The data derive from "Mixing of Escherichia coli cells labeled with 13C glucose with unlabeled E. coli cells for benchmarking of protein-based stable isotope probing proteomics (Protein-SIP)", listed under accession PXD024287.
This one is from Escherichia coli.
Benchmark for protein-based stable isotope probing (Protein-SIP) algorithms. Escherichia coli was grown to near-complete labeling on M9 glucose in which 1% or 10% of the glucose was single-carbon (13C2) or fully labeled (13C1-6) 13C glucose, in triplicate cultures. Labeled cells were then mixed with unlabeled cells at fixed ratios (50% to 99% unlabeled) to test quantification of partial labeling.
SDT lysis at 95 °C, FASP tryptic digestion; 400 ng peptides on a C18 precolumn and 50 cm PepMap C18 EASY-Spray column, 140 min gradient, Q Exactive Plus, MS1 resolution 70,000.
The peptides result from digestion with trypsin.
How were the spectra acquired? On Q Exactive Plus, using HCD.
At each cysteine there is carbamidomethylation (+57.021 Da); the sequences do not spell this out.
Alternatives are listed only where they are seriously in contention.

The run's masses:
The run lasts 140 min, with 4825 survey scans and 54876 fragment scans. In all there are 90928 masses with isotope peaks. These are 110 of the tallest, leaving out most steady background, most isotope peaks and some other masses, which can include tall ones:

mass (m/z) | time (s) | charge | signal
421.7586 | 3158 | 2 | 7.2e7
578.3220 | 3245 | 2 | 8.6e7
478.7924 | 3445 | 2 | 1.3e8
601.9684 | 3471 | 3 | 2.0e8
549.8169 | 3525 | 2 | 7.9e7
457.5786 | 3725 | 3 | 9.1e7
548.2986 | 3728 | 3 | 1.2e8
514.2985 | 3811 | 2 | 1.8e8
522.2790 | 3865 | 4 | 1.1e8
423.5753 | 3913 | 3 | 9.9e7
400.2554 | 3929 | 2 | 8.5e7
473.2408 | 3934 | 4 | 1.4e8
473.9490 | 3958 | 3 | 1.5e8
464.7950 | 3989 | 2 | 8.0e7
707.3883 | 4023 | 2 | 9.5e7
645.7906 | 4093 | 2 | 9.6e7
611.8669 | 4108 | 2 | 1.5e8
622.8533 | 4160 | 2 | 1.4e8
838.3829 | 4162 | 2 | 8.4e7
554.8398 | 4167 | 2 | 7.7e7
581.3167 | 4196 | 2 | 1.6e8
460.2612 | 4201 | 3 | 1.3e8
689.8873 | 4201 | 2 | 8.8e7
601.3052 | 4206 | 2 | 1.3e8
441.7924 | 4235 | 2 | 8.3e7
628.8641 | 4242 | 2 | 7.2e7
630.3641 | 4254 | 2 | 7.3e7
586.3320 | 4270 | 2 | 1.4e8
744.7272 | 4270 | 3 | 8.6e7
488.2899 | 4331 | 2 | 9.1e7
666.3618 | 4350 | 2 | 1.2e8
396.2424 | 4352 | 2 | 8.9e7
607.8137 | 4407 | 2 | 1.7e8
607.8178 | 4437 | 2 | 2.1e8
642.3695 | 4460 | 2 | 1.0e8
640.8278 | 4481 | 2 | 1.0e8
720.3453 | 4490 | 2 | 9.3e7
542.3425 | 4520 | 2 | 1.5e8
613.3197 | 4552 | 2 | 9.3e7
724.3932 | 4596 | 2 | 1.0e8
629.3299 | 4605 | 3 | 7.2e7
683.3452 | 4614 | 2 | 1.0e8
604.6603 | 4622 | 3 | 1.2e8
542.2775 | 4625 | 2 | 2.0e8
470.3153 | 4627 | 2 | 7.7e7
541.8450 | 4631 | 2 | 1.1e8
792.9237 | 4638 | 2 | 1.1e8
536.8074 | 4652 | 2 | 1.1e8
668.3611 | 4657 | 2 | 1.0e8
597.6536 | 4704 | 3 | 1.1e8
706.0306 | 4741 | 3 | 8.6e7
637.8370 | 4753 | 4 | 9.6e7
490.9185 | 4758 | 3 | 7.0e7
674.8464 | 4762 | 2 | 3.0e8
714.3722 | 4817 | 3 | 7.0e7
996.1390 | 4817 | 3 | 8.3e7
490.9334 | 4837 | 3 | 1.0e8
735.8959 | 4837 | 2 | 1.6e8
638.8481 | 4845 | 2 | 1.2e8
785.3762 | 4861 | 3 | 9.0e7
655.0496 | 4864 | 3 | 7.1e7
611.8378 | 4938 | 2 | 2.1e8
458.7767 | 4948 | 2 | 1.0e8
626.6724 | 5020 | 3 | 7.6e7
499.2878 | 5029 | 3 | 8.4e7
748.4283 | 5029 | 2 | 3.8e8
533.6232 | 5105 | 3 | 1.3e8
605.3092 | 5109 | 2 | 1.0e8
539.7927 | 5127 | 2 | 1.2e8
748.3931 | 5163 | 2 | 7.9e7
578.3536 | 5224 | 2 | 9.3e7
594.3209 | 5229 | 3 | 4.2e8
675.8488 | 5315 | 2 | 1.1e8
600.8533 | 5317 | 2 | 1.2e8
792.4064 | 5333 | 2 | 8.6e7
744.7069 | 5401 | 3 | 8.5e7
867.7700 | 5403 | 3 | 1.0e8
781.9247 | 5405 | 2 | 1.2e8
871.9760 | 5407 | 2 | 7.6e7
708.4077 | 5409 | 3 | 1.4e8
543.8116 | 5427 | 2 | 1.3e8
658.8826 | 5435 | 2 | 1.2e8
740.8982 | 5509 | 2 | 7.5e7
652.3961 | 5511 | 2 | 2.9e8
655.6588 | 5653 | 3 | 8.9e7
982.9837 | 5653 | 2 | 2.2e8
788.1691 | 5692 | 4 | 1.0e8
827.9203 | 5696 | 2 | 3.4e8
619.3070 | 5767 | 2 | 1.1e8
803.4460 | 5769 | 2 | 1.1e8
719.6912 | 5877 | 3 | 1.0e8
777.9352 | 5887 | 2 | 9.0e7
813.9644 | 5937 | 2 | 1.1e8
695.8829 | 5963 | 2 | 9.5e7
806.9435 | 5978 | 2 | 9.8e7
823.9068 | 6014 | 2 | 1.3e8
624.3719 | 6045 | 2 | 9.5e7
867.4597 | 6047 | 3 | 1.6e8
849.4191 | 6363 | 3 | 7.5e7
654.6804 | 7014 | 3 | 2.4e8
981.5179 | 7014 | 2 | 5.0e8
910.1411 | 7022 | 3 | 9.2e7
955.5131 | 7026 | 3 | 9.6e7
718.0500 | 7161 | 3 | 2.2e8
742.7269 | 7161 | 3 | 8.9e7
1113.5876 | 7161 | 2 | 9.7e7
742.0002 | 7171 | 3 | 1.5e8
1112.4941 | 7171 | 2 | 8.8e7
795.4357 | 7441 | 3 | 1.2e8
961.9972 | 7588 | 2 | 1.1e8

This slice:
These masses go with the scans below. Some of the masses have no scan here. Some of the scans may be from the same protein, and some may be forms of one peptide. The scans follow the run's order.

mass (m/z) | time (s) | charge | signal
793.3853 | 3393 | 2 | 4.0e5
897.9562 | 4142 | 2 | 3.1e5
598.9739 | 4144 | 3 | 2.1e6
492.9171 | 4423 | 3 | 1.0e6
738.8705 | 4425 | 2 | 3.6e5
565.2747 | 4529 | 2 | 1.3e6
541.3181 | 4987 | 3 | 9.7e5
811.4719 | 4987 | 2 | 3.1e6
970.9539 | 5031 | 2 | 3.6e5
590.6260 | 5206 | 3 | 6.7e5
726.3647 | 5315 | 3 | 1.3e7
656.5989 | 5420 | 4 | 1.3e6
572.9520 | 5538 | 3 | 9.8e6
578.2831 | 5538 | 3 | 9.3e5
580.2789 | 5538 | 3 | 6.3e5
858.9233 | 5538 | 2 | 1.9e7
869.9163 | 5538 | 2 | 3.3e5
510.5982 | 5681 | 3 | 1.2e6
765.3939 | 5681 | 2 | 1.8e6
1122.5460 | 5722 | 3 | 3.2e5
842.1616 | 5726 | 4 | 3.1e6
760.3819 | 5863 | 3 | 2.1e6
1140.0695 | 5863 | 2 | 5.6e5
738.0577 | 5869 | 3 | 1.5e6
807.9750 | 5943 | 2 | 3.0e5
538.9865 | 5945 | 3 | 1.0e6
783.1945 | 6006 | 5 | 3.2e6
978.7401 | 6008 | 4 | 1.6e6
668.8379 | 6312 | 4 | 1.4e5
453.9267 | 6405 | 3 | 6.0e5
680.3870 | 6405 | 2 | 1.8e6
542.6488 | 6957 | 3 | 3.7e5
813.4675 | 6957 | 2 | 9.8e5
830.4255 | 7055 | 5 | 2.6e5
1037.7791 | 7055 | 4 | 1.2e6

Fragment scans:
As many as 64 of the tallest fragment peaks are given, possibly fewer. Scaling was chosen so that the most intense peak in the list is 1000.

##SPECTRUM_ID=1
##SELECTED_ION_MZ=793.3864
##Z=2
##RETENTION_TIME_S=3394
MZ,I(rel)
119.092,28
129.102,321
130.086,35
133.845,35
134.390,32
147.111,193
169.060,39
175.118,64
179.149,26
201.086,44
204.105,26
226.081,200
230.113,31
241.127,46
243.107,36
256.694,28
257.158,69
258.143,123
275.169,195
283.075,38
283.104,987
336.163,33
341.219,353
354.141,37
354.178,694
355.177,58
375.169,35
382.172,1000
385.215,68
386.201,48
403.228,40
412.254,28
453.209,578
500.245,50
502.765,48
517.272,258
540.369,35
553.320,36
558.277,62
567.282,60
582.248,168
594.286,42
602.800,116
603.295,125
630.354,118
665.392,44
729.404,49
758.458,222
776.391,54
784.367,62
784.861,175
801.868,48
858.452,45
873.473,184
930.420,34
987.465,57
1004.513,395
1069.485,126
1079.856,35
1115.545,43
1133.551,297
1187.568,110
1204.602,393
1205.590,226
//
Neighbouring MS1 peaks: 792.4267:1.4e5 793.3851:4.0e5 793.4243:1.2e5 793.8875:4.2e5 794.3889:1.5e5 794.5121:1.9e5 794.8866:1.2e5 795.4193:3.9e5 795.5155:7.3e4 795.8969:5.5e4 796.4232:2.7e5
Annotation: no ion series assigned
Peptide call: unidentified

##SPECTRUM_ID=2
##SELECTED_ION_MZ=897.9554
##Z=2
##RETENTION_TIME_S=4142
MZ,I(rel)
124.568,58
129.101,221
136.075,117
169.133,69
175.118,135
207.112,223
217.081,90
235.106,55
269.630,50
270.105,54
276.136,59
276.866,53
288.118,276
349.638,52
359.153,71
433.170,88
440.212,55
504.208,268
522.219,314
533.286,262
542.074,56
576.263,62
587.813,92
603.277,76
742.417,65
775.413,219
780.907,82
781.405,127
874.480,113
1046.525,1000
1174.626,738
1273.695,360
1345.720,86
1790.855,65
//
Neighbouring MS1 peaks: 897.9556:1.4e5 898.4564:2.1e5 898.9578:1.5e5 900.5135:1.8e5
Annotation: 175.12 (y_1), 533.29 (y_4), 775.41 (y_6), 874.48 (y_7), 1046.53 (y_9), 1174.63 (y_10), 587.81 (y_10++), 1273.70 (y_11), 780.91 (y_14++), 235.11 (b_2), 522.22 (b_5), 433.17 (b_4-H2O), 504.21 (b_5-H2O), 603.28 (b_6-H2O), 207.11 (a_2), 217.08 (int(SE)), 288.12 (int(SEA)), 136.08 (imm(Y)), 781.41 (y_14++ isotope)
Peptide call: AYSEAVKGDVLEMNIR
Confidence: 99%
Source protein: Probable quinol monooxygenase YgiN (ygiN, P0ADU3)

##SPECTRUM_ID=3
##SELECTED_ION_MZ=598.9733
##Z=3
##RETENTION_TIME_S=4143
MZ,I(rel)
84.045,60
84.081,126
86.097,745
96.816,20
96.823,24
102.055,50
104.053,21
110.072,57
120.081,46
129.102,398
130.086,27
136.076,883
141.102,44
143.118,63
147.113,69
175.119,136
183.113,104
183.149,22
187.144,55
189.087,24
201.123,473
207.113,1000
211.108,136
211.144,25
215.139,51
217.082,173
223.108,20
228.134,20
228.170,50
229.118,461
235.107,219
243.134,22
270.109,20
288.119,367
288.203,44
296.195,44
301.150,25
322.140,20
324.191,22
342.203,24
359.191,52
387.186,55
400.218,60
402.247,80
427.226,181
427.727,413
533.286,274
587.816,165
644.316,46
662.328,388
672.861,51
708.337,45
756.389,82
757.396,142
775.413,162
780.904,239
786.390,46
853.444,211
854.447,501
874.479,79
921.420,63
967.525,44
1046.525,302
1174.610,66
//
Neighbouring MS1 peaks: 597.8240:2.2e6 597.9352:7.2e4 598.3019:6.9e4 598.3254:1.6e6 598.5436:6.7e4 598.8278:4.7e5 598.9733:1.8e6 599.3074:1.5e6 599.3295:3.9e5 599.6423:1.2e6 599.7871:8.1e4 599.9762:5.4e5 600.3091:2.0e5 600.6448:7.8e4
Same neutral mass as scan 2, at another charge and at about the same time. Shared peaks include that scan's b_2, y_1, y_4, y_6, y_7, y_9, y_10++ and y_14++.
Annotation: 175.12 (y_1), 288.20 (y_2), 402.25 (y_3), 533.29 (y_4), 662.33 (y_5), 775.41 (y_6), 874.48 (y_7), 1046.53 (y_9), 587.82 (y_10++), 672.86 (y_12++), 780.90 (y_14++), 235.11 (b_2), 322.14 (b_3), 644.32 (y_5-H2O), 757.40 (y_6-H2O), 207.11 (a_2), 189.09 (int(SE-CO)), 215.14 (int(LE-CO)), 217.08 (int(SE)), 228.13 (int(NI)), 228.17 (int(VK)), 243.13 (int(LE)), 270.11 (int(SEA-H2O)), 288.12 (int(SEA)), 301.15 (int(KGD)), 324.19 (int(VLE-H2O)), 342.20 (int(VLE)), 387.19 (int(SEAV)), 400.22 (int(VKGD)), 84.05 (imm(E-H2O)), 84.08 (imm(K-NH3)), 86.10 (imm(L/I)), 102.06 (imm(E)), 104.05 (imm(M)), 136.08 (imm(Y))
Peptide call: AYSEAVKGDVLEMNIR
Confidence: 99%
Source protein: Probable quinol monooxygenase YgiN (ygiN, P0ADU3)

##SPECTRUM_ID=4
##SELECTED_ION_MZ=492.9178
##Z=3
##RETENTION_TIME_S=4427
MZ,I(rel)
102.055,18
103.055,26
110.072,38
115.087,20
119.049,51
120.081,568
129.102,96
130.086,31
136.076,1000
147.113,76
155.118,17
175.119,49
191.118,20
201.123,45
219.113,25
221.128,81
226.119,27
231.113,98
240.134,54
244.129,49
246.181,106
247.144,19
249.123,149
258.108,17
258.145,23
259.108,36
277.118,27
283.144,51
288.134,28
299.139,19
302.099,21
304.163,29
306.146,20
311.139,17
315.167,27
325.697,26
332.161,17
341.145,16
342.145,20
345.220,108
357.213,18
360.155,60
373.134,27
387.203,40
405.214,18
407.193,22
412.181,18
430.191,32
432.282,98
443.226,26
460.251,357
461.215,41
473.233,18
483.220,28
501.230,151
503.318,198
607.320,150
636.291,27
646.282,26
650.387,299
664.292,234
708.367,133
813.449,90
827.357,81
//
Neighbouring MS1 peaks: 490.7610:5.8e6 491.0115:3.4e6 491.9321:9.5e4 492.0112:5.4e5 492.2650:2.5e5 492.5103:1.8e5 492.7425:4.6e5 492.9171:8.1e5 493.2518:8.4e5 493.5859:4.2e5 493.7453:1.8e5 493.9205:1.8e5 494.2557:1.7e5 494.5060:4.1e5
Annotation: 147.11 (y_1), 246.18 (y_2), 432.28 (y_4), 503.32 (y_5), 650.39 (y_6), 325.70 (y_6++), 813.45 (y_7), 244.13 (b_2), 430.19 (b_4), 501.23 (b_5), 664.29 (b_6), 827.36 (b_7), 129.10 (y_1-H2O), 130.09 (y_1-NH3), 226.12 (b_2-H2O), 341.15 (b_3-H2O), 412.18 (b_4-H2O), 483.22 (b_5-H2O), 646.28 (b_6-H2O), 473.23 (a_5), 191.12 (int(FA-CO)), 219.11 (int(FA)), 240.13 (int(ASV-H2O)), 258.11 (int(DAA)), 258.15 (int(ASV)), 283.14 (int(YF-CO)), 302.10 (int(DDA)), 306.15 (int(AAY)), 311.14 (int(YF)), 357.21 (int(ASVV)), 373.13 (int(DDAA)), 405.21 (int(FASV)), 120.08 (imm(F)), 136.08 (imm(Y))
Peptide call: KDDAAYYFASVVK
Confidence: 99%
Source protein: Cell division coordinator CpoB (cpoB, P45955)

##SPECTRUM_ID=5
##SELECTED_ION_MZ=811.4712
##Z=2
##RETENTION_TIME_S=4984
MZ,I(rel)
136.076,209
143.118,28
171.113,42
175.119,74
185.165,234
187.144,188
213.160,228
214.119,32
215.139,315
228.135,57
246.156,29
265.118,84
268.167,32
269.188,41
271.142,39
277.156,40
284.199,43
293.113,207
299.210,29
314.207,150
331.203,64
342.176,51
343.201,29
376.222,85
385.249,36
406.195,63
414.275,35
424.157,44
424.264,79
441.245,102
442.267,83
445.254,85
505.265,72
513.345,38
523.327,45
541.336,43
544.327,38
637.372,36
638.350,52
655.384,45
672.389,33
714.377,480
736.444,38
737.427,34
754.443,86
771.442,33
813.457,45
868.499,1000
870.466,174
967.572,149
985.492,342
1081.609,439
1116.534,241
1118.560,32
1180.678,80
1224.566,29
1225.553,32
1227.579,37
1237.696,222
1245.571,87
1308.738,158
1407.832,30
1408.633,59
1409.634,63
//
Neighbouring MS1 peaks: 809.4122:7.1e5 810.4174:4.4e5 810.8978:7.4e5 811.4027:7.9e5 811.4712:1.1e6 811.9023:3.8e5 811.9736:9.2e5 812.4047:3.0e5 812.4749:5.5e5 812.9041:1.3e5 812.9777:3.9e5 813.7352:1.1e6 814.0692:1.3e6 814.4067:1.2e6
Annotation: 175.12 (y_1), 331.20 (y_3), 445.25 (y_5), 544.33 (y_6), 672.39 (y_7), 771.44 (y_8), 868.50 (y_9), 967.57 (y_10), 1081.61 (y_11), 1180.68 (y_12), 1237.70 (y_13), 1308.74 (y_14), 1407.83 (y_15), 215.14 (b_2), 314.21 (b_3), 385.25 (b_4), 442.27 (b_5), 541.34 (b_6), 655.38 (b_7), 754.44 (b_8), 424.26 (b_5-H2O), 523.33 (b_6-H2O), 637.37 (b_7-H2O), 638.35 (b_7-NH3), 736.44 (b_8-H2O), 737.43 (b_8-NH3), 187.14 (a_2), 143.12 (int(VA-CO)), 171.11 (int(VA)), 214.12 (int(VN)), 228.14 (int(VQ)), 271.14 (int(GVN)), 284.20 (int(LVA)), 342.18 (int(AGVN))
Peptide call: TLVAGVNVPVQVGGGVR
Confidence: 99%
Source protein: 1-(5-phosphoribosyl)-5-[(5-phosphoribosylamino)methylideneamino] imidazole-4-carboxamide isomerase (hisA, P10371)
Apparently also in the isolation window: VLYEMDGVPEELAR, 2+, precursor 810.90. Ions: 213.16 (b_2), 246.16 (y_2), 376.22 (b_3), 505.27 (b_4), 714.38 (y_6), 870.47 (y_8), 985.49 (y_9), 1116.53 (y_10), 1245.57 (y_11), 1408.63 (y_12)

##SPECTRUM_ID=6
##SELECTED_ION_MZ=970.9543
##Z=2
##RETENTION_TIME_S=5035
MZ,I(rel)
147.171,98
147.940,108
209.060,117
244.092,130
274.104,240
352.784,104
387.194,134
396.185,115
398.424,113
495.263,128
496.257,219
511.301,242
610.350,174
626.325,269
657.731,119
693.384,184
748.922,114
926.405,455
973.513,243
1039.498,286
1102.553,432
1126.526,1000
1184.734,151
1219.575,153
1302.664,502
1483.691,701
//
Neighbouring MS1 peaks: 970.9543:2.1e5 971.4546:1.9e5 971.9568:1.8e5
Annotation: 926.41 (y_7), 1039.50 (y_8), 1126.53 (y_9), 1483.69 (y_13), 274.10 (b_3), 387.19 (b_4)
Peptide call: DGTLAGSNVSLYEEVCAR
Confidence: 90%
Source protein: 1-(5-phosphoribosyl)-5-[(5-phosphoribosylamino)methylideneamino] imidazole-4-carboxamide isomerase (hisA, P10371)

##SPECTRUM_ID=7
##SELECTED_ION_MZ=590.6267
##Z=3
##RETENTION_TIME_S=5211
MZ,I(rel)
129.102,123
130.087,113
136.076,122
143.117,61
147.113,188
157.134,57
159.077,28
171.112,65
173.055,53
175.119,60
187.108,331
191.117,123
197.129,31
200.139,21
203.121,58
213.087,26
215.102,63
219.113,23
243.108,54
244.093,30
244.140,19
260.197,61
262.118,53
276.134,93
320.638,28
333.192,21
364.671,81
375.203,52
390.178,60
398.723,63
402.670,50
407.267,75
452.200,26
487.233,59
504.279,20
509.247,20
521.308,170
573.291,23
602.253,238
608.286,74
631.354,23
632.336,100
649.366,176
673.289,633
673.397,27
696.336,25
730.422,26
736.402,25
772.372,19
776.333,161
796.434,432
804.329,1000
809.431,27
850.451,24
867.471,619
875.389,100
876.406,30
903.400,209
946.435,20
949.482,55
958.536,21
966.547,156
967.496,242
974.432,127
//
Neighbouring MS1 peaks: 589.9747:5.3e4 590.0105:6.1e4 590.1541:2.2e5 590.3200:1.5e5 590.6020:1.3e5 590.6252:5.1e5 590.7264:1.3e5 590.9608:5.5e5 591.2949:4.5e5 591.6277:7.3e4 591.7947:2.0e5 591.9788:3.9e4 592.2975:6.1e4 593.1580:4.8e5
Annotation: 147.11 (y_1), 260.20 (y_2), 407.27 (y_3), 521.31 (y_4), 649.37 (y_5), 796.43 (y_6), 398.72 (y_6++), 867.47 (y_7), 966.55 (y_8), 244.14 (b_2), 602.25 (b_5), 673.29 (b_6), 804.33 (b_7), 402.67 (b_7++), 903.40 (b_8), 452.20 (b_8++), 974.43 (b_9), 129.10 (y_1-H2O), 130.09 (y_1-NH3), 504.28 (y_4-NH3), 632.34 (y_5-NH3), 850.45 (y_7-NH3), 776.33 (a_7), 946.44 (a_9), 143.12 (int(VA-CO)), 171.11 (int(VA)), 191.12 (int(AF-CO)), 219.11 (int(AF)), 243.11 (int(QN)), 244.09 (int(QD)), 262.12 (int(NF)), 276.13 (int(FQ)), 375.20 (int(NFI)), 390.18 (int(FQN))
Peptide call: SRQDDAMVAFQNFIK
Confidence: 99%
Source protein: Cell division coordinator CpoB (cpoB, P45955)

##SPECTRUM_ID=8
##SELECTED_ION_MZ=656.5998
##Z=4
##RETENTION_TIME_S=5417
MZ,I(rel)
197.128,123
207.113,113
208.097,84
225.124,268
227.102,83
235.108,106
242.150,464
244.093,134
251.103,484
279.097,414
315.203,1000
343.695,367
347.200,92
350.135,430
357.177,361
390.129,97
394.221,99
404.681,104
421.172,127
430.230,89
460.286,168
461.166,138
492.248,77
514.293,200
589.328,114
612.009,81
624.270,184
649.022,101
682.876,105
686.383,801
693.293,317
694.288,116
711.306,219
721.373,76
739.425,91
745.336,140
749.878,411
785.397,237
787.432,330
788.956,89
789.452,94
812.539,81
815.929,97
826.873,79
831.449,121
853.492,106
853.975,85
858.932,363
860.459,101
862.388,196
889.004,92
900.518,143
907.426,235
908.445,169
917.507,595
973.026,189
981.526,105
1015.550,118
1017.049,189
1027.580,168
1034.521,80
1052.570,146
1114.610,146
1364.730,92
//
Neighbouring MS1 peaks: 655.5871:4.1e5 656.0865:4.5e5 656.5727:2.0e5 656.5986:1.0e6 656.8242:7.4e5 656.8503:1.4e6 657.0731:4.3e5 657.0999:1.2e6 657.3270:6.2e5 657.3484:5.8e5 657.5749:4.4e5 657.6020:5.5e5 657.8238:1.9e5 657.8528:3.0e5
Annotation: 315.20 (y_3), 430.23 (y_4), 686.38 (y_7), 343.70 (y_7++), 787.43 (y_8), 394.22 (y_8++), 900.52 (y_9), 1015.55 (y_10), 1114.61 (y_11), 1364.73 (y_13), 682.88 (y_13++), 739.43 (y_14++), 788.96 (y_15++), 853.49 (y_16++), 889.00 (y_17++), 917.51 (y_18++), 612.01 (y_18+++), 981.53 (y_19++), 1017.05 (y_20++), 1052.57 (y_21++), 242.15 (b_2), 357.18 (b_3), 973.03 (y_19-NH3++), 225.12 (b_2-NH3), 207.11 (int(YA-CO)), 235.11 (int(YA)), 244.09 (int(QD)), 251.10 (int(DY-CO)), 279.10 (int(DY)), 350.14 (int(DYA)), 421.17 (int(DYAA)), 789.45 (y_15++ isotope)
Peptide call: LQDYAAQGAEVLHLVDLTGAKDPAK
Confidence: 99%
Source protein: 1-(5-phosphoribosyl)-5-[(5-phosphoribosylamino)methylideneamino] imidazole-4-carboxamide isomerase (hisA, P10371)

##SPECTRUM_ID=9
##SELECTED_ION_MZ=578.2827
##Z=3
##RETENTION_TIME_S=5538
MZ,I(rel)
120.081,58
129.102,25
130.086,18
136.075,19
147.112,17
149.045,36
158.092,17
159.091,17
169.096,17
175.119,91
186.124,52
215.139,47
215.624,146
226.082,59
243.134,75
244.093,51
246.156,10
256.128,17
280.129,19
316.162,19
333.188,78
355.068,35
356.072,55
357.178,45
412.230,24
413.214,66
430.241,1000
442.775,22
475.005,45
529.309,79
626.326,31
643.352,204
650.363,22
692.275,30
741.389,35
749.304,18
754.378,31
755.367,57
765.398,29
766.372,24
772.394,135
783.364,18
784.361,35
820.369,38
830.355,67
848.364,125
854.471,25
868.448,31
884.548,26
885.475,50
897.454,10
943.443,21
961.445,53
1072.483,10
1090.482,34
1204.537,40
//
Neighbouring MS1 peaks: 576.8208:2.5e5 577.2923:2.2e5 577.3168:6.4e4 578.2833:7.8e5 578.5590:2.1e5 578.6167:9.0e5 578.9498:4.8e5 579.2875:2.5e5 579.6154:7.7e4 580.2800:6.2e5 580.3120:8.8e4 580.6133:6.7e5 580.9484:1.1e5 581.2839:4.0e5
Annotation: 175.12 (y_1), 246.16 (y_2), 333.19 (y_3), 430.24 (y_4), 215.62 (y_4++), 529.31 (y_5), 643.35 (y_6), 772.39 (y_7), 885.48 (y_8), 692.28 (b_7), 848.36 (b_9), 961.45 (b_10), 1090.48 (b_11), 1204.54 (b_12), 158.09 (y_1-NH3), 316.16 (y_3-NH3), 412.23 (y_4-H2O), 413.21 (y_4-NH3), 626.33 (y_6-NH3), 754.38 (y_7-H2O), 755.37 (y_7-NH3), 868.45 (y_8-NH3), 784.36 (b_9-CH4SO), 830.36 (b_9-H2O), 897.45 (b_10-CH4SO), 943.44 (b_10-H2O), 1072.48 (b_11-H2O), 820.37 (a_9), 215.14 (int(LE-CO)), 226.08 (int(EN-H2O)), 243.13 (int(LE)), 244.09 (int(EN)), 256.13 (int(PSA)), 357.18 (int(LEN))
Peptide call: AGLGMM(ox)DGVLENVPSAR
Confidence: 55%
Close rivals: AGLGM(ox)MDGVLENVPSAR - 45%
Source protein: Uracil phosphoribosyltransferase (upp, P0A8F2)

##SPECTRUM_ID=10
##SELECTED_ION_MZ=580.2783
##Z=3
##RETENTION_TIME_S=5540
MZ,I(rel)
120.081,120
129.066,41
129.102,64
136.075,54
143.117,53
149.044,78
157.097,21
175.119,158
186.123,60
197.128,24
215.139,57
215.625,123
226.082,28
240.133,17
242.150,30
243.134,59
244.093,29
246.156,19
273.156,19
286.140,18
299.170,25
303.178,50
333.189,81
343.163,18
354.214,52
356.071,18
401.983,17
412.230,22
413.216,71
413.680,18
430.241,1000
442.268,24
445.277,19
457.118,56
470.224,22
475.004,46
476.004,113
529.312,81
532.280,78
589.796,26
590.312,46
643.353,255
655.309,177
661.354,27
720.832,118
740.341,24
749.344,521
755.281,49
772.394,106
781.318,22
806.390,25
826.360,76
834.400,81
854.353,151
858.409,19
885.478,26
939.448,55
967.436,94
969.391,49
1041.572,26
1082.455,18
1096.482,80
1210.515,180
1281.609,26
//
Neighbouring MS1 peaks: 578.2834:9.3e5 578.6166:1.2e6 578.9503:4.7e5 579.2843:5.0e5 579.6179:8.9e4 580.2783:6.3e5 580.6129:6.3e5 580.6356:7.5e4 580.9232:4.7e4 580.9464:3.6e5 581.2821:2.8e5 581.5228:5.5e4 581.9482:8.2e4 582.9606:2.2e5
Annotation: 175.12 (y_1), 246.16 (y_2), 333.19 (y_3), 430.24 (y_4), 215.63 (y_4++), 529.31 (y_5), 643.35 (y_6), 772.39 (y_7), 885.48 (y_8), 1041.57 (y_10), 589.80 (y_11++), 655.31 (y_12++), 720.83 (y_13++), 749.34 (y_14++), 834.40 (y_16++), 129.07 (b_2), 242.15 (b_3), 299.17 (b_4), 755.28 (b_8), 854.35 (b_9), 967.44 (b_10), 1096.48 (b_11), 1210.52 (b_12), 412.23 (y_4-H2O), 413.22 (y_4-NH3), 740.34 (y_14-H2O++), 826.36 (a_9), 129.10 (int(GV-CO)), 157.10 (int(GV)), 197.13 (int(VP)), 215.14 (int(LE-CO)), 226.08 (int(EN-H2O)), 243.13 (int(LE)), 244.09 (int(EN)), 343.16 (int(ENV)), 457.12 (int(GMMD(na)))
Peptide call: AGLGMMDGVLENVPSAR, carrying a sodium ion in place of a proton (+21.982 Da) at an undetermined site
Confidence: 90%
Source protein: Uracil phosphoribosyltransferase (upp, P0A8F2)

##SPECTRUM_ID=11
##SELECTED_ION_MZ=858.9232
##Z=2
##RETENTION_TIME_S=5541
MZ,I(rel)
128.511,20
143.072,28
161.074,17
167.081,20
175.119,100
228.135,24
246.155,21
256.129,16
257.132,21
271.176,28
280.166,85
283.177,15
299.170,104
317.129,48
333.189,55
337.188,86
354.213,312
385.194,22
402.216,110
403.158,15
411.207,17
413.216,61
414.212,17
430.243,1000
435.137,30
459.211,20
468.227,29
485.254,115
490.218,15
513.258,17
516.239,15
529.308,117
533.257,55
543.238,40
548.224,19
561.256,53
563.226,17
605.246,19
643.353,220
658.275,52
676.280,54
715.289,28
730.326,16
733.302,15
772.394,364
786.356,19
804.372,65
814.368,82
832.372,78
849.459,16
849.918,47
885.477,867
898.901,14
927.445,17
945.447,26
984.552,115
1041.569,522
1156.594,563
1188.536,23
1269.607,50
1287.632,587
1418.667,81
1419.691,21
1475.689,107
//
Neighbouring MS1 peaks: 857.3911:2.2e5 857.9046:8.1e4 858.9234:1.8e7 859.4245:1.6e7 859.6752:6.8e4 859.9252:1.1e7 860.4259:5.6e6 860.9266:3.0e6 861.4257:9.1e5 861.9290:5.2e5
Compared with scan 10, the neutral mass is about 21.98 Da lighter. The peaks in common include that scan's y_2, y_3, y_4, y_5, y_6, y_7, y_8 and y_10. Moved by the same mass: scan 10's b_8 to 733.30, b_9 to 832.37, b_10 to 945.45, b_12 to 1188.54.
Annotation: 175.12 (y_1), 246.16 (y_2), 333.19 (y_3), 430.24 (y_4), 529.31 (y_5), 643.35 (y_6), 772.39 (y_7), 885.48 (y_8), 984.55 (y_9), 1041.57 (y_10), 1156.59 (y_11), 1418.67 (y_13), 1475.69 (y_14), 299.17 (b_4), 561.26 (b_6), 676.28 (b_7), 733.30 (b_8), 832.37 (b_9), 945.45 (b_10), 1188.54 (b_12), 413.22 (y_4-NH3), 543.24 (b_6-H2O), 658.28 (b_7-H2O), 715.29 (b_8-H2O), 814.37 (b_9-H2O), 927.45 (b_10-H2O), 1269.61 (b_13-H2O), 271.18 (a_4), 533.26 (a_6), 804.37 (a_9), 849.92 (p-H2O++), 228.14 (int(GLG)), 256.13 (int(PSA)), 435.14 (int(GMMD))
Peptide call: AGLGMMDGVLENVPSAR
Confidence: 99%
Source protein: Uracil phosphoribosyltransferase (upp, P0A8F2)

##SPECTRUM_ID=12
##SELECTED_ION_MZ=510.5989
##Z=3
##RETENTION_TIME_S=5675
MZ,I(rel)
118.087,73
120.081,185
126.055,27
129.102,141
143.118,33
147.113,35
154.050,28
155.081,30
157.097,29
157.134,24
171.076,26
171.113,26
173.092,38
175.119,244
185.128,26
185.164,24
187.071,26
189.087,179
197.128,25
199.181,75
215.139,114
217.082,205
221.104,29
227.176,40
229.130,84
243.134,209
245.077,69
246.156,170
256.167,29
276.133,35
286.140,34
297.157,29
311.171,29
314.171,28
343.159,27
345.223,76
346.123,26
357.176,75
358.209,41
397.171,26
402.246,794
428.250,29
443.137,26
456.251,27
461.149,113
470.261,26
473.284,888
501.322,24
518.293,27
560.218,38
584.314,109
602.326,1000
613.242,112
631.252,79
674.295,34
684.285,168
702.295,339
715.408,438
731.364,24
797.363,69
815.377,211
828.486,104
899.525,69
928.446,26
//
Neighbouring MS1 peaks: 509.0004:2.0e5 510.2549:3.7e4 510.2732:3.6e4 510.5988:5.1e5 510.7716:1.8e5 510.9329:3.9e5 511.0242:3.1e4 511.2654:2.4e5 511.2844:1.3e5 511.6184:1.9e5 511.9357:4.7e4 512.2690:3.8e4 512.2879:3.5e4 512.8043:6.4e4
Annotation: 175.12 (y_1), 246.16 (y_2), 345.22 (y_3), 402.25 (y_4), 473.28 (y_5), 602.33 (y_6), 715.41 (y_7), 358.21 (y_7++), 828.49 (y_8), 899.53 (y_9), 217.08 (b_2), 346.12 (b_3), 461.15 (b_4), 560.22 (b_5), 631.25 (b_6), 702.30 (b_7), 815.38 (b_8), 928.45 (b_9), 229.13 (y_2-NH3), 456.25 (y_5-NH3), 584.31 (y_6-H2O), 443.14 (b_4-H2O), 613.24 (b_6-H2O), 684.29 (b_7-H2O), 797.36 (b_8-H2O), 189.09 (a_2), 674.30 (a_7), 129.10 (int(GV-CO)), 143.12 (int(VA-CO)), 157.10 (int(GV)), 157.13 (int(AL-CO)), 171.11 (int(VA)), 185.13 (int(AL)), 199.18 (int(LL-CO)), 215.14 (int(LE-CO)), 227.18 (int(LL)), 243.13 (int(LE)), 245.08 (int(ED)), 256.17 (int(AAL)), 286.14 (int(DVA)), 314.17 (int(LEA)), 357.18 (int(DVAA))
Peptide call: SEEDVAALLEAGVAR
Confidence: 99%
Source protein: 1-(5-phosphoribosyl)-5-[(5-phosphoribosylamino)methylideneamino] imidazole-4-carboxamide isomerase (hisA, P10371)

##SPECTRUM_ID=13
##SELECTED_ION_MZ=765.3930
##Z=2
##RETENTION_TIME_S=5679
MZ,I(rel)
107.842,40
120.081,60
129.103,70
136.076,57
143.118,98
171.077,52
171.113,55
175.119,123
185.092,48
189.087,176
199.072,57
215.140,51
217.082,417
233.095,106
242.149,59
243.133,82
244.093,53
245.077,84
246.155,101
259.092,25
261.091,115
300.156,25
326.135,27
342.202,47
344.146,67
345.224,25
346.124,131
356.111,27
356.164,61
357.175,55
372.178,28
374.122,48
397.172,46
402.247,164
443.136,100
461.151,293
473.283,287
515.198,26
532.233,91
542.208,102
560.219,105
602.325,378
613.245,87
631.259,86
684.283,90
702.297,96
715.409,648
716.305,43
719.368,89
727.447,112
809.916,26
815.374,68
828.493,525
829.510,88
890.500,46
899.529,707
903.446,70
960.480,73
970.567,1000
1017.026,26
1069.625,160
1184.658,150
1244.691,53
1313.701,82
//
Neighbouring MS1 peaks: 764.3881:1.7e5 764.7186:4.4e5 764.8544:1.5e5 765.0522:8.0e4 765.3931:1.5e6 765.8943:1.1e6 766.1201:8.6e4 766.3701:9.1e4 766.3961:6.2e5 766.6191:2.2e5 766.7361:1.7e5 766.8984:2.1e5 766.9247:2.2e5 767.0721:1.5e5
Same neutral mass as scan 12, at another charge and at about the same time. Shared peaks include scan 12's y_2, y_3, y_4, y_5, y_6, y_7, y_8 and y_9.
Annotation: 175.12 (y_1), 246.16 (y_2), 345.22 (y_3), 402.25 (y_4), 473.28 (y_5), 602.33 (y_6), 715.41 (y_7), 828.49 (y_8), 899.53 (y_9), 970.57 (y_10), 1069.63 (y_11), 1184.66 (y_12), 1313.70 (y_13), 217.08 (b_2), 346.12 (b_3), 461.15 (b_4), 560.22 (b_5), 631.26 (b_6), 702.30 (b_7), 815.37 (b_8), 199.07 (b_2-H2O), 443.14 (b_4-H2O), 542.21 (b_5-H2O), 613.25 (b_6-H2O), 684.28 (b_7-H2O), 189.09 (a_2), 143.12 (int(VA-CO)), 171.11 (int(VA)), 215.14 (int(LE-CO)), 242.15 (int(VAA)), 243.13 (int(LE)), 245.08 (int(ED)), 259.09 (int(EE)), 326.14 (int(EDV-H2O)), 344.15 (int(EDV)), 356.11 (int(EED-H2O)), 357.18 (int(DVAA)), 374.12 (int(EED))
Peptide call: SEEDVAALLEAGVAR
Confidence: 99%
Source protein: 1-(5-phosphoribosyl)-5-[(5-phosphoribosylamino)methylideneamino] imidazole-4-carboxamide isomerase (hisA, P10371)

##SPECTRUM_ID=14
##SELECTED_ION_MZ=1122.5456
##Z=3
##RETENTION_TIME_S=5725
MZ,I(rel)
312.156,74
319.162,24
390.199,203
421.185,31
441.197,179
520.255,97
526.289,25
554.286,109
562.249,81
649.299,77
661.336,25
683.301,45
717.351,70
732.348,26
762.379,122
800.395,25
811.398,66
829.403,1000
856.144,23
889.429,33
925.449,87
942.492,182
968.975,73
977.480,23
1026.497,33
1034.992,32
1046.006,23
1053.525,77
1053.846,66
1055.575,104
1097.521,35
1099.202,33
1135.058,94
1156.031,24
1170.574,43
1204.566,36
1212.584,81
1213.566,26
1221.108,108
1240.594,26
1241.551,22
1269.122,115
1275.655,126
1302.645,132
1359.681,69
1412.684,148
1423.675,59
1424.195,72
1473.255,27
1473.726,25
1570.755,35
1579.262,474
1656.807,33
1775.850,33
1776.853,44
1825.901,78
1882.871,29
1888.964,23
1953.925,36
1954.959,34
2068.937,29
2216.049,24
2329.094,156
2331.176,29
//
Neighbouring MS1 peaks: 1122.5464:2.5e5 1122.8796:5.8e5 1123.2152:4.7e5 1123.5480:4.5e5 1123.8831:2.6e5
Annotation: 319.16 (y_3), 390.20 (y_4), 562.25 (y_6), 732.35 (y_8), 829.40 (y_9), 942.49 (y_10), 1055.58 (y_11), 1275.66 (y_13), 1825.90 (y_18), 1034.99 (y_20++), 1135.06 (y_22++), 1170.57 (y_23++), 1221.11 (y_24++), 1302.65 (y_25++), 1423.68 (y_27++), 1473.26 (y_28++), 1579.26 (y_30++), 421.19 (b_4), 520.26 (b_5), 649.30 (b_6), 762.38 (b_7), 925.45 (b_8), 1026.50 (b_9), 1097.52 (b_10), 1412.68 (b_13), 1953.93 (b_18), 977.48 (b_18++), 1046.01 (b_19++), 1156.03 (b_21++), 1212.58 (b_22++), 1269.12 (b_23++), 811.40 (y_9-H2O), 968.98 (y_19-NH3++), 1570.76 (y_30-NH3++), 312.16 (int(PDV)), 441.20 (int(PDVE)), 554.29 (int(PDVEL)), 717.35 (int(PDVELY))
Peptide call: AHPDVELYTASIDQGLNEHGYIIPGLGDAGDK
Confidence: 99%
Source protein: Uracil phosphoribosyltransferase (upp, P0A8F2)

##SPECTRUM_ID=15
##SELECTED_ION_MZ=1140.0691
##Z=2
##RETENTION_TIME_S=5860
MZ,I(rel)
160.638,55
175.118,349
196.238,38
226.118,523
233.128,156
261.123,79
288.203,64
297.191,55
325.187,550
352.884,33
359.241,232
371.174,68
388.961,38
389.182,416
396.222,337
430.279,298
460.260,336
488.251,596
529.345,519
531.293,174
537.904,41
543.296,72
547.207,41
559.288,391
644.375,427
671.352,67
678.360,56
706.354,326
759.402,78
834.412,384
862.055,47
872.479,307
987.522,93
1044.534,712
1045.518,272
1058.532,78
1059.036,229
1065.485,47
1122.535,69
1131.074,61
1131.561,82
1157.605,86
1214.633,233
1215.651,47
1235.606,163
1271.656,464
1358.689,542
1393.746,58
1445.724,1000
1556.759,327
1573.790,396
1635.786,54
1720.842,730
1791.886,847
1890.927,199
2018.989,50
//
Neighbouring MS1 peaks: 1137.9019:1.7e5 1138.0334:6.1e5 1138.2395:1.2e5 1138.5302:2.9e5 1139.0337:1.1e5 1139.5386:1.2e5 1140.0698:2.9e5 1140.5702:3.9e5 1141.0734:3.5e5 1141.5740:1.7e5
Annotation: 175.12 (y_1), 288.20 (y_2), 359.24 (y_3), 430.28 (y_4), 529.35 (y_5), 644.38 (y_6), 759.40 (y_7), 872.48 (y_8), 987.52 (y_9), 1044.53 (y_10), 1157.61 (y_11), 1214.63 (y_12), 1271.66 (y_13), 1358.69 (y_14), 1445.72 (y_15), 1573.79 (y_16), 1720.84 (y_17), 1791.89 (y_18), 1890.93 (y_19), 2018.99 (y_20), 1058.53 (y_21++), 261.12 (b_2), 389.18 (b_3), 488.25 (b_4), 559.29 (b_5), 706.35 (b_6), 834.41 (b_7), 1065.49 (b_10), 1122.54 (b_11), 1235.61 (b_12), 1635.79 (b_16), 1556.76 (y_16-NH3), 371.17 (b_3-H2O), 233.13 (a_2), 531.29 (a_5), 678.36 (a_6), 1131.07 (p-H2O++), 1131.56 (p-NH3++), 226.12 (int(PQ)), 325.19 (int(PQV)), 396.22 (int(PQVA)), 543.30 (int(PQVAF)), 671.35 (int(PQVAFQ))
Peptide call: YPQVAFQSSGGIGDIDDVAALR
Confidence: 99%
Source protein: 1-(5-phosphoribosyl)-5-[(5-phosphoribosylamino)methylideneamino] imidazole-4-carboxamide isomerase (hisA, P10371)

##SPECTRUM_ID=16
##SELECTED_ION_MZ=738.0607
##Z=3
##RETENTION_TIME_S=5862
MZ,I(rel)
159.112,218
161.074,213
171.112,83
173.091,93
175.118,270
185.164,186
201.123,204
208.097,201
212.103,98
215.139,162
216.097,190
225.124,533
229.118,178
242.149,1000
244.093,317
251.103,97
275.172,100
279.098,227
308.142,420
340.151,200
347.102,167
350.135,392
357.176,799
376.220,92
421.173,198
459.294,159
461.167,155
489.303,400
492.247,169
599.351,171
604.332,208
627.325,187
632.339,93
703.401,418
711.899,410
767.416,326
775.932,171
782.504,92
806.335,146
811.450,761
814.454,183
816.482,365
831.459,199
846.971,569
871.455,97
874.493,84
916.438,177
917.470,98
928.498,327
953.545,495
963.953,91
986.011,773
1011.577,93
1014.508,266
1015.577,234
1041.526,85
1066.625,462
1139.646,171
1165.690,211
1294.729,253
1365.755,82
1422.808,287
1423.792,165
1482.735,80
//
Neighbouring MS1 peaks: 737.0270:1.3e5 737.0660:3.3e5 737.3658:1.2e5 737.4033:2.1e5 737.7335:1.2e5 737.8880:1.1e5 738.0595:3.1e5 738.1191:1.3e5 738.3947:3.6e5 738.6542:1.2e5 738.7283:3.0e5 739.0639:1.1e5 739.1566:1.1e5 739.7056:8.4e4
Against scan 8, this peptide measures about 411.21 Da lighter. Shared peaks include that scan's b_2 and b_3. Moved by the same mass: scan 8's y_7 to 275.17 (y_3 here), y_8 to 376.22 (y_4 here), y_9 to 489.30 (y_5 here), y_10 to 604.33 (y_6 here), y_11 to 703.40 (y_7 here).
Annotation: 275.17 (y_3), 376.22 (y_4), 489.30 (y_5), 604.33 (y_6), 703.40 (y_7), 816.48 (y_8), 953.55 (y_9), 1066.63 (y_10), 1165.69 (y_11), 1294.73 (y_12), 1365.76 (y_13), 1422.81 (y_14), 711.90 (y_14++), 775.93 (y_15++), 811.45 (y_16++), 846.97 (y_17++), 928.50 (y_18++), 986.01 (y_19++), 242.15 (b_2), 357.18 (b_3), 201.12 (y_2-NH3), 767.42 (y_15-NH3++), 1041.53 (y_20-NH3++), 225.12 (b_2-NH3), 340.15 (b_3-NH3), 215.14 (int(LT)), 216.10 (int(QD-CO)), 229.12 (int(EV)), 244.09 (int(QD)), 251.10 (int(DY-CO)), 279.10 (int(DY)), 350.14 (int(DYA)), 421.17 (int(DYAA))
Peptide call: LQDYAAQGAEVLHLVDLTGAK
Confidence: 99%
Source protein: 1-(5-phosphoribosyl)-5-[(5-phosphoribosylamino)methylideneamino] imidazole-4-carboxamide isomerase (hisA, P10371)

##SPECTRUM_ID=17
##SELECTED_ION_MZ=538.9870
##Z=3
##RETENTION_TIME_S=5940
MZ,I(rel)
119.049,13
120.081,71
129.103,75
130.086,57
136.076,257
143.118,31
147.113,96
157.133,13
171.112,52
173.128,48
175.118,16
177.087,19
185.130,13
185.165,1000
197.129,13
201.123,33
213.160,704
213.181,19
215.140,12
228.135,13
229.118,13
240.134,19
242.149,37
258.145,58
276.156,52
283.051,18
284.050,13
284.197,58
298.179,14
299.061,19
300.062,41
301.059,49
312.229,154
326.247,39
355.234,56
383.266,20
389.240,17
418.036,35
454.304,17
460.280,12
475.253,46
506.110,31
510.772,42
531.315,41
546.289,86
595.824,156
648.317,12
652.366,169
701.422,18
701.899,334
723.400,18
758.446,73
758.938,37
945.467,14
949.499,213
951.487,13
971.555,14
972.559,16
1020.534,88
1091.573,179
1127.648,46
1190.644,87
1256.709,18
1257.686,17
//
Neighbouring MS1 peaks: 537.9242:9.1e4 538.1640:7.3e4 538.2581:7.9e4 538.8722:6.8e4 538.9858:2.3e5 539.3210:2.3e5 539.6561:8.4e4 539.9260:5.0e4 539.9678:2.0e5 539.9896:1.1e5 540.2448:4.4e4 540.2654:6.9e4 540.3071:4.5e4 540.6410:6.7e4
Annotation: 147.11 (y_1), 276.16 (y_2), 389.24 (y_3), 460.28 (y_4), 531.32 (y_5), 701.42 (y_7), 949.50 (y_9), 475.25 (y_9++), 1020.53 (y_10), 510.77 (y_10++), 1091.57 (y_11), 546.29 (y_11++), 1190.64 (y_12), 595.82 (y_12++), 652.37 (y_13++), 701.90 (y_14++), 758.45 (y_15++), 213.16 (b_2), 312.23 (b_3), 971.56 (b_10), 129.10 (y_1-H2O), 130.09 (y_1-NH3), 258.15 (y_2-H2O), 185.17 (a_2), 143.12 (int(VA-CO)), 157.13 (int(IA-CO)), 171.11 (int(VA)), 185.13 (int(IA)), 240.13 (int(AAP)), 242.15 (int(VAA)), 284.20 (int(LVA)), 326.25 (int(LVL)), 355.23 (int(LVAA)), 383.27 (int(VLVA)), 972.56 (b_10 isotope)
Peptide call: VLVLVAAPEGIAALEK plus a sodium ion in place of a proton (+21.982 Da), site not determined
Confidence: 90%
Source protein: Uracil phosphoribosyltransferase (upp, P0A8F2)

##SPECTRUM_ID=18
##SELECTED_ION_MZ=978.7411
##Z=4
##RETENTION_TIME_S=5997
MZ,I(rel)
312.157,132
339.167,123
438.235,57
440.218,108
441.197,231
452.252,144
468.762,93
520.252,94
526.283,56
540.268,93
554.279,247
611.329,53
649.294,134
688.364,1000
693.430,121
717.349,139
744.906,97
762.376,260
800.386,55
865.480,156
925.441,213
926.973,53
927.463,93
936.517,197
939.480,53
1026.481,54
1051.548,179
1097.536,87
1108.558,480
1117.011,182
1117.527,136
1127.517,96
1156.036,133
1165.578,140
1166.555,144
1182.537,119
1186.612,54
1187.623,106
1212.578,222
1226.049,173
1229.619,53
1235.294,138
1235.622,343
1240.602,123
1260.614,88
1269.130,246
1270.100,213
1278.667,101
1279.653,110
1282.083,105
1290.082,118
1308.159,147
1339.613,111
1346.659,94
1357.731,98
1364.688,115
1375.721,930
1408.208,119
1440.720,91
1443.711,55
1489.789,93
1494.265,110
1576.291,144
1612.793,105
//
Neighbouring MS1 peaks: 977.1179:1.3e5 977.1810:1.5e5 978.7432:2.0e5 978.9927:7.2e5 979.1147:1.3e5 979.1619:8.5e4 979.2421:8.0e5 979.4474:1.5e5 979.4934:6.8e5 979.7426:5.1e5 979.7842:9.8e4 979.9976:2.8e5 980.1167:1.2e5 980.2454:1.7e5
Compared with scan 14, this peptide measures about 546.32 Da heavier. The peaks in common include that scan's b_6, b_7, b_8, b_9, b_10, b_21++, b_22++ and b_23++. Shifted by that mass: scan 14's y_3 to 865.48 (y_8 here), y_4 to 936.52 (y_9 here), y_6 to 1108.56 (y_11 here), y_8 to 1278.67 (y_13 here), y_9 to 1375.72 (y_14 here).
Annotation: 452.25 (y_4), 693.43 (y_6), 865.48 (y_8), 936.52 (y_9), 468.76 (y_9++), 1051.55 (y_10), 526.28 (y_10++), 1108.56 (y_11), 611.33 (y_12++), 1278.67 (y_13), 1375.72 (y_14), 688.36 (y_14++), 744.91 (y_15++), 1186.61 (y_23++), 1308.16 (y_25++), 1364.69 (y_26++), 1408.21 (y_27++), 1494.27 (y_29++), 1235.29 (y_35+++), 520.25 (b_5), 649.29 (b_6), 762.38 (b_7), 925.44 (b_8), 1026.48 (b_9), 1097.54 (b_10), 1156.04 (b_21++), 1212.58 (b_22++), 1269.13 (b_23++), 1357.73 (y_14-H2O), 540.27 (b_10-H2O++), 1166.56 (b_11-H2O), 1260.61 (b_23-NH3++), 312.16 (int(PDV)), 440.22 (int(PGLGD)), 441.20 (int(PDVE)), 554.28 (int(PDVEL)), 717.35 (int(PDVELY)), 1235.62 (y_35+++ isotope)
Peptide call: AHPDVELYTASIDQGLNEHGYIIPGLGDAGDKIFGTK
Confidence: 99%
Source protein: Uracil phosphoribosyltransferase (upp, P0A8F2)

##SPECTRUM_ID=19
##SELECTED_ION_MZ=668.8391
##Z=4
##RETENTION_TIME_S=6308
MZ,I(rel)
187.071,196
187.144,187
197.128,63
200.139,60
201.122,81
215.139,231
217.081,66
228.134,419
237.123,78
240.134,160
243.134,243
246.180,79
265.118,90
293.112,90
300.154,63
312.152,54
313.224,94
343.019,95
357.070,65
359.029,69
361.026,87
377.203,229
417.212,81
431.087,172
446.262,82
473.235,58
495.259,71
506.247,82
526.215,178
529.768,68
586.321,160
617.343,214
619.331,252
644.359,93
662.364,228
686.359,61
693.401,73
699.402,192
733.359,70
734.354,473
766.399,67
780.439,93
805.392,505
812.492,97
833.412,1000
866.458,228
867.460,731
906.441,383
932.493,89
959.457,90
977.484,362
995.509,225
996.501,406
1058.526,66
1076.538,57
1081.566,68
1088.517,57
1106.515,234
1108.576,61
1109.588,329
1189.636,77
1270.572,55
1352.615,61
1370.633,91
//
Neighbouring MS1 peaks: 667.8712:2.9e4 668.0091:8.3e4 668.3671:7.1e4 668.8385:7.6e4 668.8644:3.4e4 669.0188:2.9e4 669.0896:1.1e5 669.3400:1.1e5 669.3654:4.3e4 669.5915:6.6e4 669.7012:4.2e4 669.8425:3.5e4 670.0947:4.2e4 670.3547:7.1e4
Annotation: 377.20 (y_3), 506.25 (y_4), 619.33 (y_5), 734.35 (y_6), 805.39 (y_7), 906.44 (y_8), 977.48 (y_9), 1106.52 (y_10), 1370.63 (y_12), 617.34 (b_5), 833.41 (b_7), 417.21 (b_7++), 932.49 (b_8), 495.26 (b_9++), 1076.54 (b_10), 1189.64 (b_11), 959.46 (y_9-H2O), 1088.52 (y_10-H2O), 1352.62 (y_12-H2O), 733.36 (y_13-H2O++), 686.36 (b_6-H2O), 1058.53 (b_10-H2O), 529.77 (b_10-H2O++), 187.07 (int(AD)), 187.14 (int(LT-CO)), 197.13 (int(LT-H2O)), 201.12 (int(SL)), 215.14 (int(LT)), 217.08 (int(SE)), 237.12 (int(TY-CO)), 243.13 (int(EL)), 265.12 (int(TY)), 293.11 (int(YE)), 300.15 (int(ADL))
Peptide call: FRELASEVGSLLTYEATADLETEK
Confidence: 99%
Source protein: Uracil phosphoribosyltransferase (upp, P0A8F2)

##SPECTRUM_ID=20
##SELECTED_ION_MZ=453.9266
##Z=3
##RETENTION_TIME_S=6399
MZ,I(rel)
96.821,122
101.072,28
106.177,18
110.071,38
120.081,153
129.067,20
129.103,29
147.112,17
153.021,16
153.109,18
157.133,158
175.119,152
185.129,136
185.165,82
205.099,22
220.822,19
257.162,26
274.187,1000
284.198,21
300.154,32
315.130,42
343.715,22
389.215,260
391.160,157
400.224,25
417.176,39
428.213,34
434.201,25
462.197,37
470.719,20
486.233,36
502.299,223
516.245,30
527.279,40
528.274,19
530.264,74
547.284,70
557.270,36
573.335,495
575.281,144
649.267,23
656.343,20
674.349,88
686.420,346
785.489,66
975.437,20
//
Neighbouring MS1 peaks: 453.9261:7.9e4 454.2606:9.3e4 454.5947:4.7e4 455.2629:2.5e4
Annotation: 175.12 (y_1), 274.19 (y_2), 389.22 (y_3), 502.30 (y_4), 573.34 (y_5), 686.42 (y_6), 343.72 (y_6++), 785.49 (y_7), 205.10 (b_2), 391.16 (b_4), 462.20 (b_5), 575.28 (b_6), 674.35 (b_7), 257.16 (y_2-NH3), 557.27 (b_6-H2O), 656.34 (b_7-H2O), 434.20 (a_5), 547.28 (a_6), 101.07 (int(GA-CO)), 129.07 (int(GA)), 157.13 (int(AL-CO)), 185.13 (int(AL)), 284.20 (int(ALV)), 300.15 (int(DAL)), 315.13 (int(GADA)), 120.08 (imm(F))
Peptide call: FGADALVLALDVR
Confidence: 99%
Source protein: 1-(5-phosphoribosyl)-5-[(5-phosphoribosylamino)methylideneamino] imidazole-4-carboxamide isomerase (hisA, P10371)

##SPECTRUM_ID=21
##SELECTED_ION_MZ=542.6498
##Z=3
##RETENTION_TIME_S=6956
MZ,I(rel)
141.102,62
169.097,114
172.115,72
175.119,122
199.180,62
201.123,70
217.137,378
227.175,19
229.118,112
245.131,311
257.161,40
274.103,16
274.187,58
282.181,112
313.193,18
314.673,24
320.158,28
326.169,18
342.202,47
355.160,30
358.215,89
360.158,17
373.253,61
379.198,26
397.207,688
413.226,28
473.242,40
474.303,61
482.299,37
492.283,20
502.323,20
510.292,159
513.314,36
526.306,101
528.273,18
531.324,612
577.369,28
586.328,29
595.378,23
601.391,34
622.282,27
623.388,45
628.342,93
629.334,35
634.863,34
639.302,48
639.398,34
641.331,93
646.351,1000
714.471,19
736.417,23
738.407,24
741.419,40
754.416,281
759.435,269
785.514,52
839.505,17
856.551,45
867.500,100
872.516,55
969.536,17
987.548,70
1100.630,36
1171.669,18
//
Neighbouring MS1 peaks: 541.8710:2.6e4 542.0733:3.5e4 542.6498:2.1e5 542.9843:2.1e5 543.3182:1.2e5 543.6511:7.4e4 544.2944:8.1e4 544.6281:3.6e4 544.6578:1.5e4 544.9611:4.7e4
Annotation: 175.12 (y_1), 274.19 (y_2), 373.25 (y_3), 474.30 (y_4), 531.32 (y_5), 646.35 (y_6), 759.44 (y_7), 872.52 (y_8), 987.55 (y_9), 1100.63 (y_10), 1171.67 (y_11), 634.86 (y_12++), 245.13 (b_2), 358.22 (b_3), 526.31 (b_5), 754.42 (b_7), 867.50 (b_8), 257.16 (y_2-NH3), 513.31 (y_5-H2O), 628.34 (y_6-H2O), 314.67 (y_6-H2O++), 741.42 (y_7-H2O), 969.54 (y_9-H2O), 217.14 (a_2), 839.51 (a_8), 141.10 (int(PA-CO)), 169.10 (int(PA)), 199.18 (int(II-CO)), 201.12 (int(TV)), 227.18 (int(II)), 229.12 (int(LD)), 274.10 (int(DGT)), 282.18 (int(IPA)), 342.20 (int(LDL)), 397.21 (int(PALD)), 510.29 (int(PALDL))
Peptide call: MIIPALDLIDGTVVR
Confidence: 99%
Source protein: 1-(5-phosphoribosyl)-5-[(5-phosphoribosylamino)methylideneamino] imidazole-4-carboxamide isomerase (hisA, P10371)

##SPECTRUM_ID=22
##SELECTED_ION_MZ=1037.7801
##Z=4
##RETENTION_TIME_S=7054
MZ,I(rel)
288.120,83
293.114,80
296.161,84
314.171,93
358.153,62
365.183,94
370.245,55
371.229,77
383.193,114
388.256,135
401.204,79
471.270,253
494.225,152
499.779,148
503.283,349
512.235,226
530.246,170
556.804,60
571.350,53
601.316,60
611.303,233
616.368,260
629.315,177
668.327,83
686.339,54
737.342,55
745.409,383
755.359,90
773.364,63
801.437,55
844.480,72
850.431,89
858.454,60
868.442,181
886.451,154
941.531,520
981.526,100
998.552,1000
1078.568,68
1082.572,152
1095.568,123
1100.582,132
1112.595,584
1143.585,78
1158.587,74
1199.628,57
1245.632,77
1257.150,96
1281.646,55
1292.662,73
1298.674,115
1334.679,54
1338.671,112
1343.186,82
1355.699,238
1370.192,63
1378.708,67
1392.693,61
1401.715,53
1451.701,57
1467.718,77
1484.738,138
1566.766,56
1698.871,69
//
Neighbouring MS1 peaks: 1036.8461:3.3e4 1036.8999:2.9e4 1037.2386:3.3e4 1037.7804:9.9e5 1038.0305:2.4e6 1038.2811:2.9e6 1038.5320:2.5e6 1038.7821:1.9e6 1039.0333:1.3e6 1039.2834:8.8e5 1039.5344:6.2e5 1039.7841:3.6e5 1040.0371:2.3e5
Annotation: 388.26 (y_3), 503.28 (y_4), 616.37 (y_5), 745.41 (y_6), 844.48 (y_7), 941.53 (y_8), 471.27 (y_8++), 998.55 (y_9), 499.78 (y_9++), 1112.60 (y_10), 556.80 (y_10++), 1298.67 (y_11), 1355.70 (y_12), 1484.74 (y_13), 1698.87 (y_15), 1078.57 (y_19++), 1199.63 (y_21++), 1257.15 (y_22++), 1292.66 (y_23++), 1343.19 (y_24++), 1378.71 (y_25++), 314.17 (b_3), 401.20 (b_4), 530.25 (b_5), 629.32 (b_6), 686.34 (b_7), 773.36 (b_8), 886.45 (b_9), 1100.58 (b_11), 1392.69 (b_13), 370.25 (y_3-H2O), 371.23 (y_3-NH3), 1095.57 (y_10-NH3), 1281.65 (y_11-NH3), 1338.67 (y_12-NH3), 1467.72 (y_13-NH3), 1334.68 (y_24-NH3++), 1370.19 (y_25-NH3++), 296.16 (b_3-H2O), 383.19 (b_4-H2O), 512.24 (b_5-H2O), 611.30 (b_6-H2O), 668.33 (b_7-H2O), 755.36 (b_8-H2O), 868.44 (b_9-H2O), 981.53 (b_10-H2O), 1082.57 (b_11-H2O), 1245.63 (b_12-H2O), 1566.77 (b_29-H2O++), 601.32 (a_6), 858.45 (a_9), 288.12 (int(ASE)), 293.11 (int(YE)), 358.15 (int(GWN))
Peptide call: ELASEVGSLLTYEATADLETEKVTIEGWNGPVEIDQIK
Confidence: 99%
Source protein: Uracil phosphoribosyltransferase (upp, P0A8F2)

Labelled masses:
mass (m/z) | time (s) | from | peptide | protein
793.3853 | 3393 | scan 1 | unlabelled | -
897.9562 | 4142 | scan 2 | AYSEAVKGDVLEMNIR | ygiN
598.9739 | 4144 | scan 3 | AYSEAVKGDVLEMNIR | ygiN
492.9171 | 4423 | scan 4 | KDDAAYYFASVVK | cpoB
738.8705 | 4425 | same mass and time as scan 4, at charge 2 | KDDAAYYFASVVK | cpoB
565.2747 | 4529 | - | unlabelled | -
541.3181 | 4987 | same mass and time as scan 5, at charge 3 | TLVAGVNVPVQVGGGVR | hisA
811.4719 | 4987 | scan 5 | TLVAGVNVPVQVGGGVR | hisA
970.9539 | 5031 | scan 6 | DGTLAGSNVSLYEEVCAR | hisA
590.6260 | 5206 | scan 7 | SRQDDAMVAFQNFIK | cpoB
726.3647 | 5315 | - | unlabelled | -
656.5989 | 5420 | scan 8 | LQDYAAQGAEVLHLVDLTGAKDPAK | hisA
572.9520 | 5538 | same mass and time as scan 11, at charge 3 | AGLGMMDGVLENVPSAR | upp
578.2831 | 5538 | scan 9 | AGLGMM(ox)DGVLENVPSAR (site uncertain) | upp
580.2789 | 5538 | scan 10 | AGLGMMDGVLENVPSAR with a sodium ion in place of a proton (+21.982 Da); the site is not settled | upp
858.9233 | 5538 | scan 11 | AGLGMMDGVLENVPSAR | upp
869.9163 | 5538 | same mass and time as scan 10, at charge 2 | AGLGMMDGVLENVPSAR, carrying a sodium ion in place of a proton (+21.982 Da) at an undetermined site | upp
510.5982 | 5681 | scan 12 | SEEDVAALLEAGVAR | hisA
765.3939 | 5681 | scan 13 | SEEDVAALLEAGVAR | hisA
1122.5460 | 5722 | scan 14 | AHPDVELYTASIDQGLNEHGYIIPGLGDAGDK | upp
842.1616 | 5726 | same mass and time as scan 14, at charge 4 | AHPDVELYTASIDQGLNEHGYIIPGLGDAGDK | upp
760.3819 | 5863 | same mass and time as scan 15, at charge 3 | YPQVAFQSSGGIGDIDDVAALR | hisA
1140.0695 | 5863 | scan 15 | YPQVAFQSSGGIGDIDDVAALR | hisA
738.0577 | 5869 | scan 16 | LQDYAAQGAEVLHLVDLTGAK | hisA
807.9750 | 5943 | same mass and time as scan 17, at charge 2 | VLVLVAAPEGIAALEK and a sodium ion in place of a proton (+21.982 Da), position not fixed by the fragments | upp
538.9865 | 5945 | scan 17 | VLVLVAAPEGIAALEK with a sodium ion in place of a proton (+21.982 Da); the site is not settled | upp
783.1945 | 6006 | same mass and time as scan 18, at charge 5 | AHPDVELYTASIDQGLNEHGYIIPGLGDAGDKIFGTK | upp
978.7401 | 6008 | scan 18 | AHPDVELYTASIDQGLNEHGYIIPGLGDAGDKIFGTK | upp
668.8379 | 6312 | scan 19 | FRELASEVGSLLTYEATADLETEK | upp
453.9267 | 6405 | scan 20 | FGADALVLALDVR | hisA
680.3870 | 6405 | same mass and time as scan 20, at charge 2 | FGADALVLALDVR | hisA
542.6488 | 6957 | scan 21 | MIIPALDLIDGTVVR | hisA
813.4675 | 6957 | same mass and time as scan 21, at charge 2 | MIIPALDLIDGTVVR | hisA
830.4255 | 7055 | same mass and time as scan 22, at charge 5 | ELASEVGSLLTYEATADLETEKVTIEGWNGPVEIDQIK | upp
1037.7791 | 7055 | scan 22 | ELASEVGSLLTYEATADLETEKVTIEGWNGPVEIDQIK | upp

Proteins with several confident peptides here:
- Scans 4 and 7: 2 peptides of Cell division coordinator CpoB (cpoB, P45955). These scans cover residues 157-171 and 196-208 of its 263 residues.
- Scans 5, 6, 8, 12, 13, 15, 16, 20 and 21: 8 peptides of 1-(5-phosphoribosyl)-5-[(5-phosphoribosylamino)methylideneamino] imidazole-4-carboxamide isomerase (hisA, P10371). These scans cover residues 1-15, 35-59, 67-98, 119-131 and 176-215 of its 245 residues.
- Scans 9, 10, 11, 14, 17, 18, 19 and 22: 6 peptides of Uracil phosphoribosyltransferase (upp, P0A8F2). These scans cover residues 28-67, 79-95 and 156-208 of its 208 residues.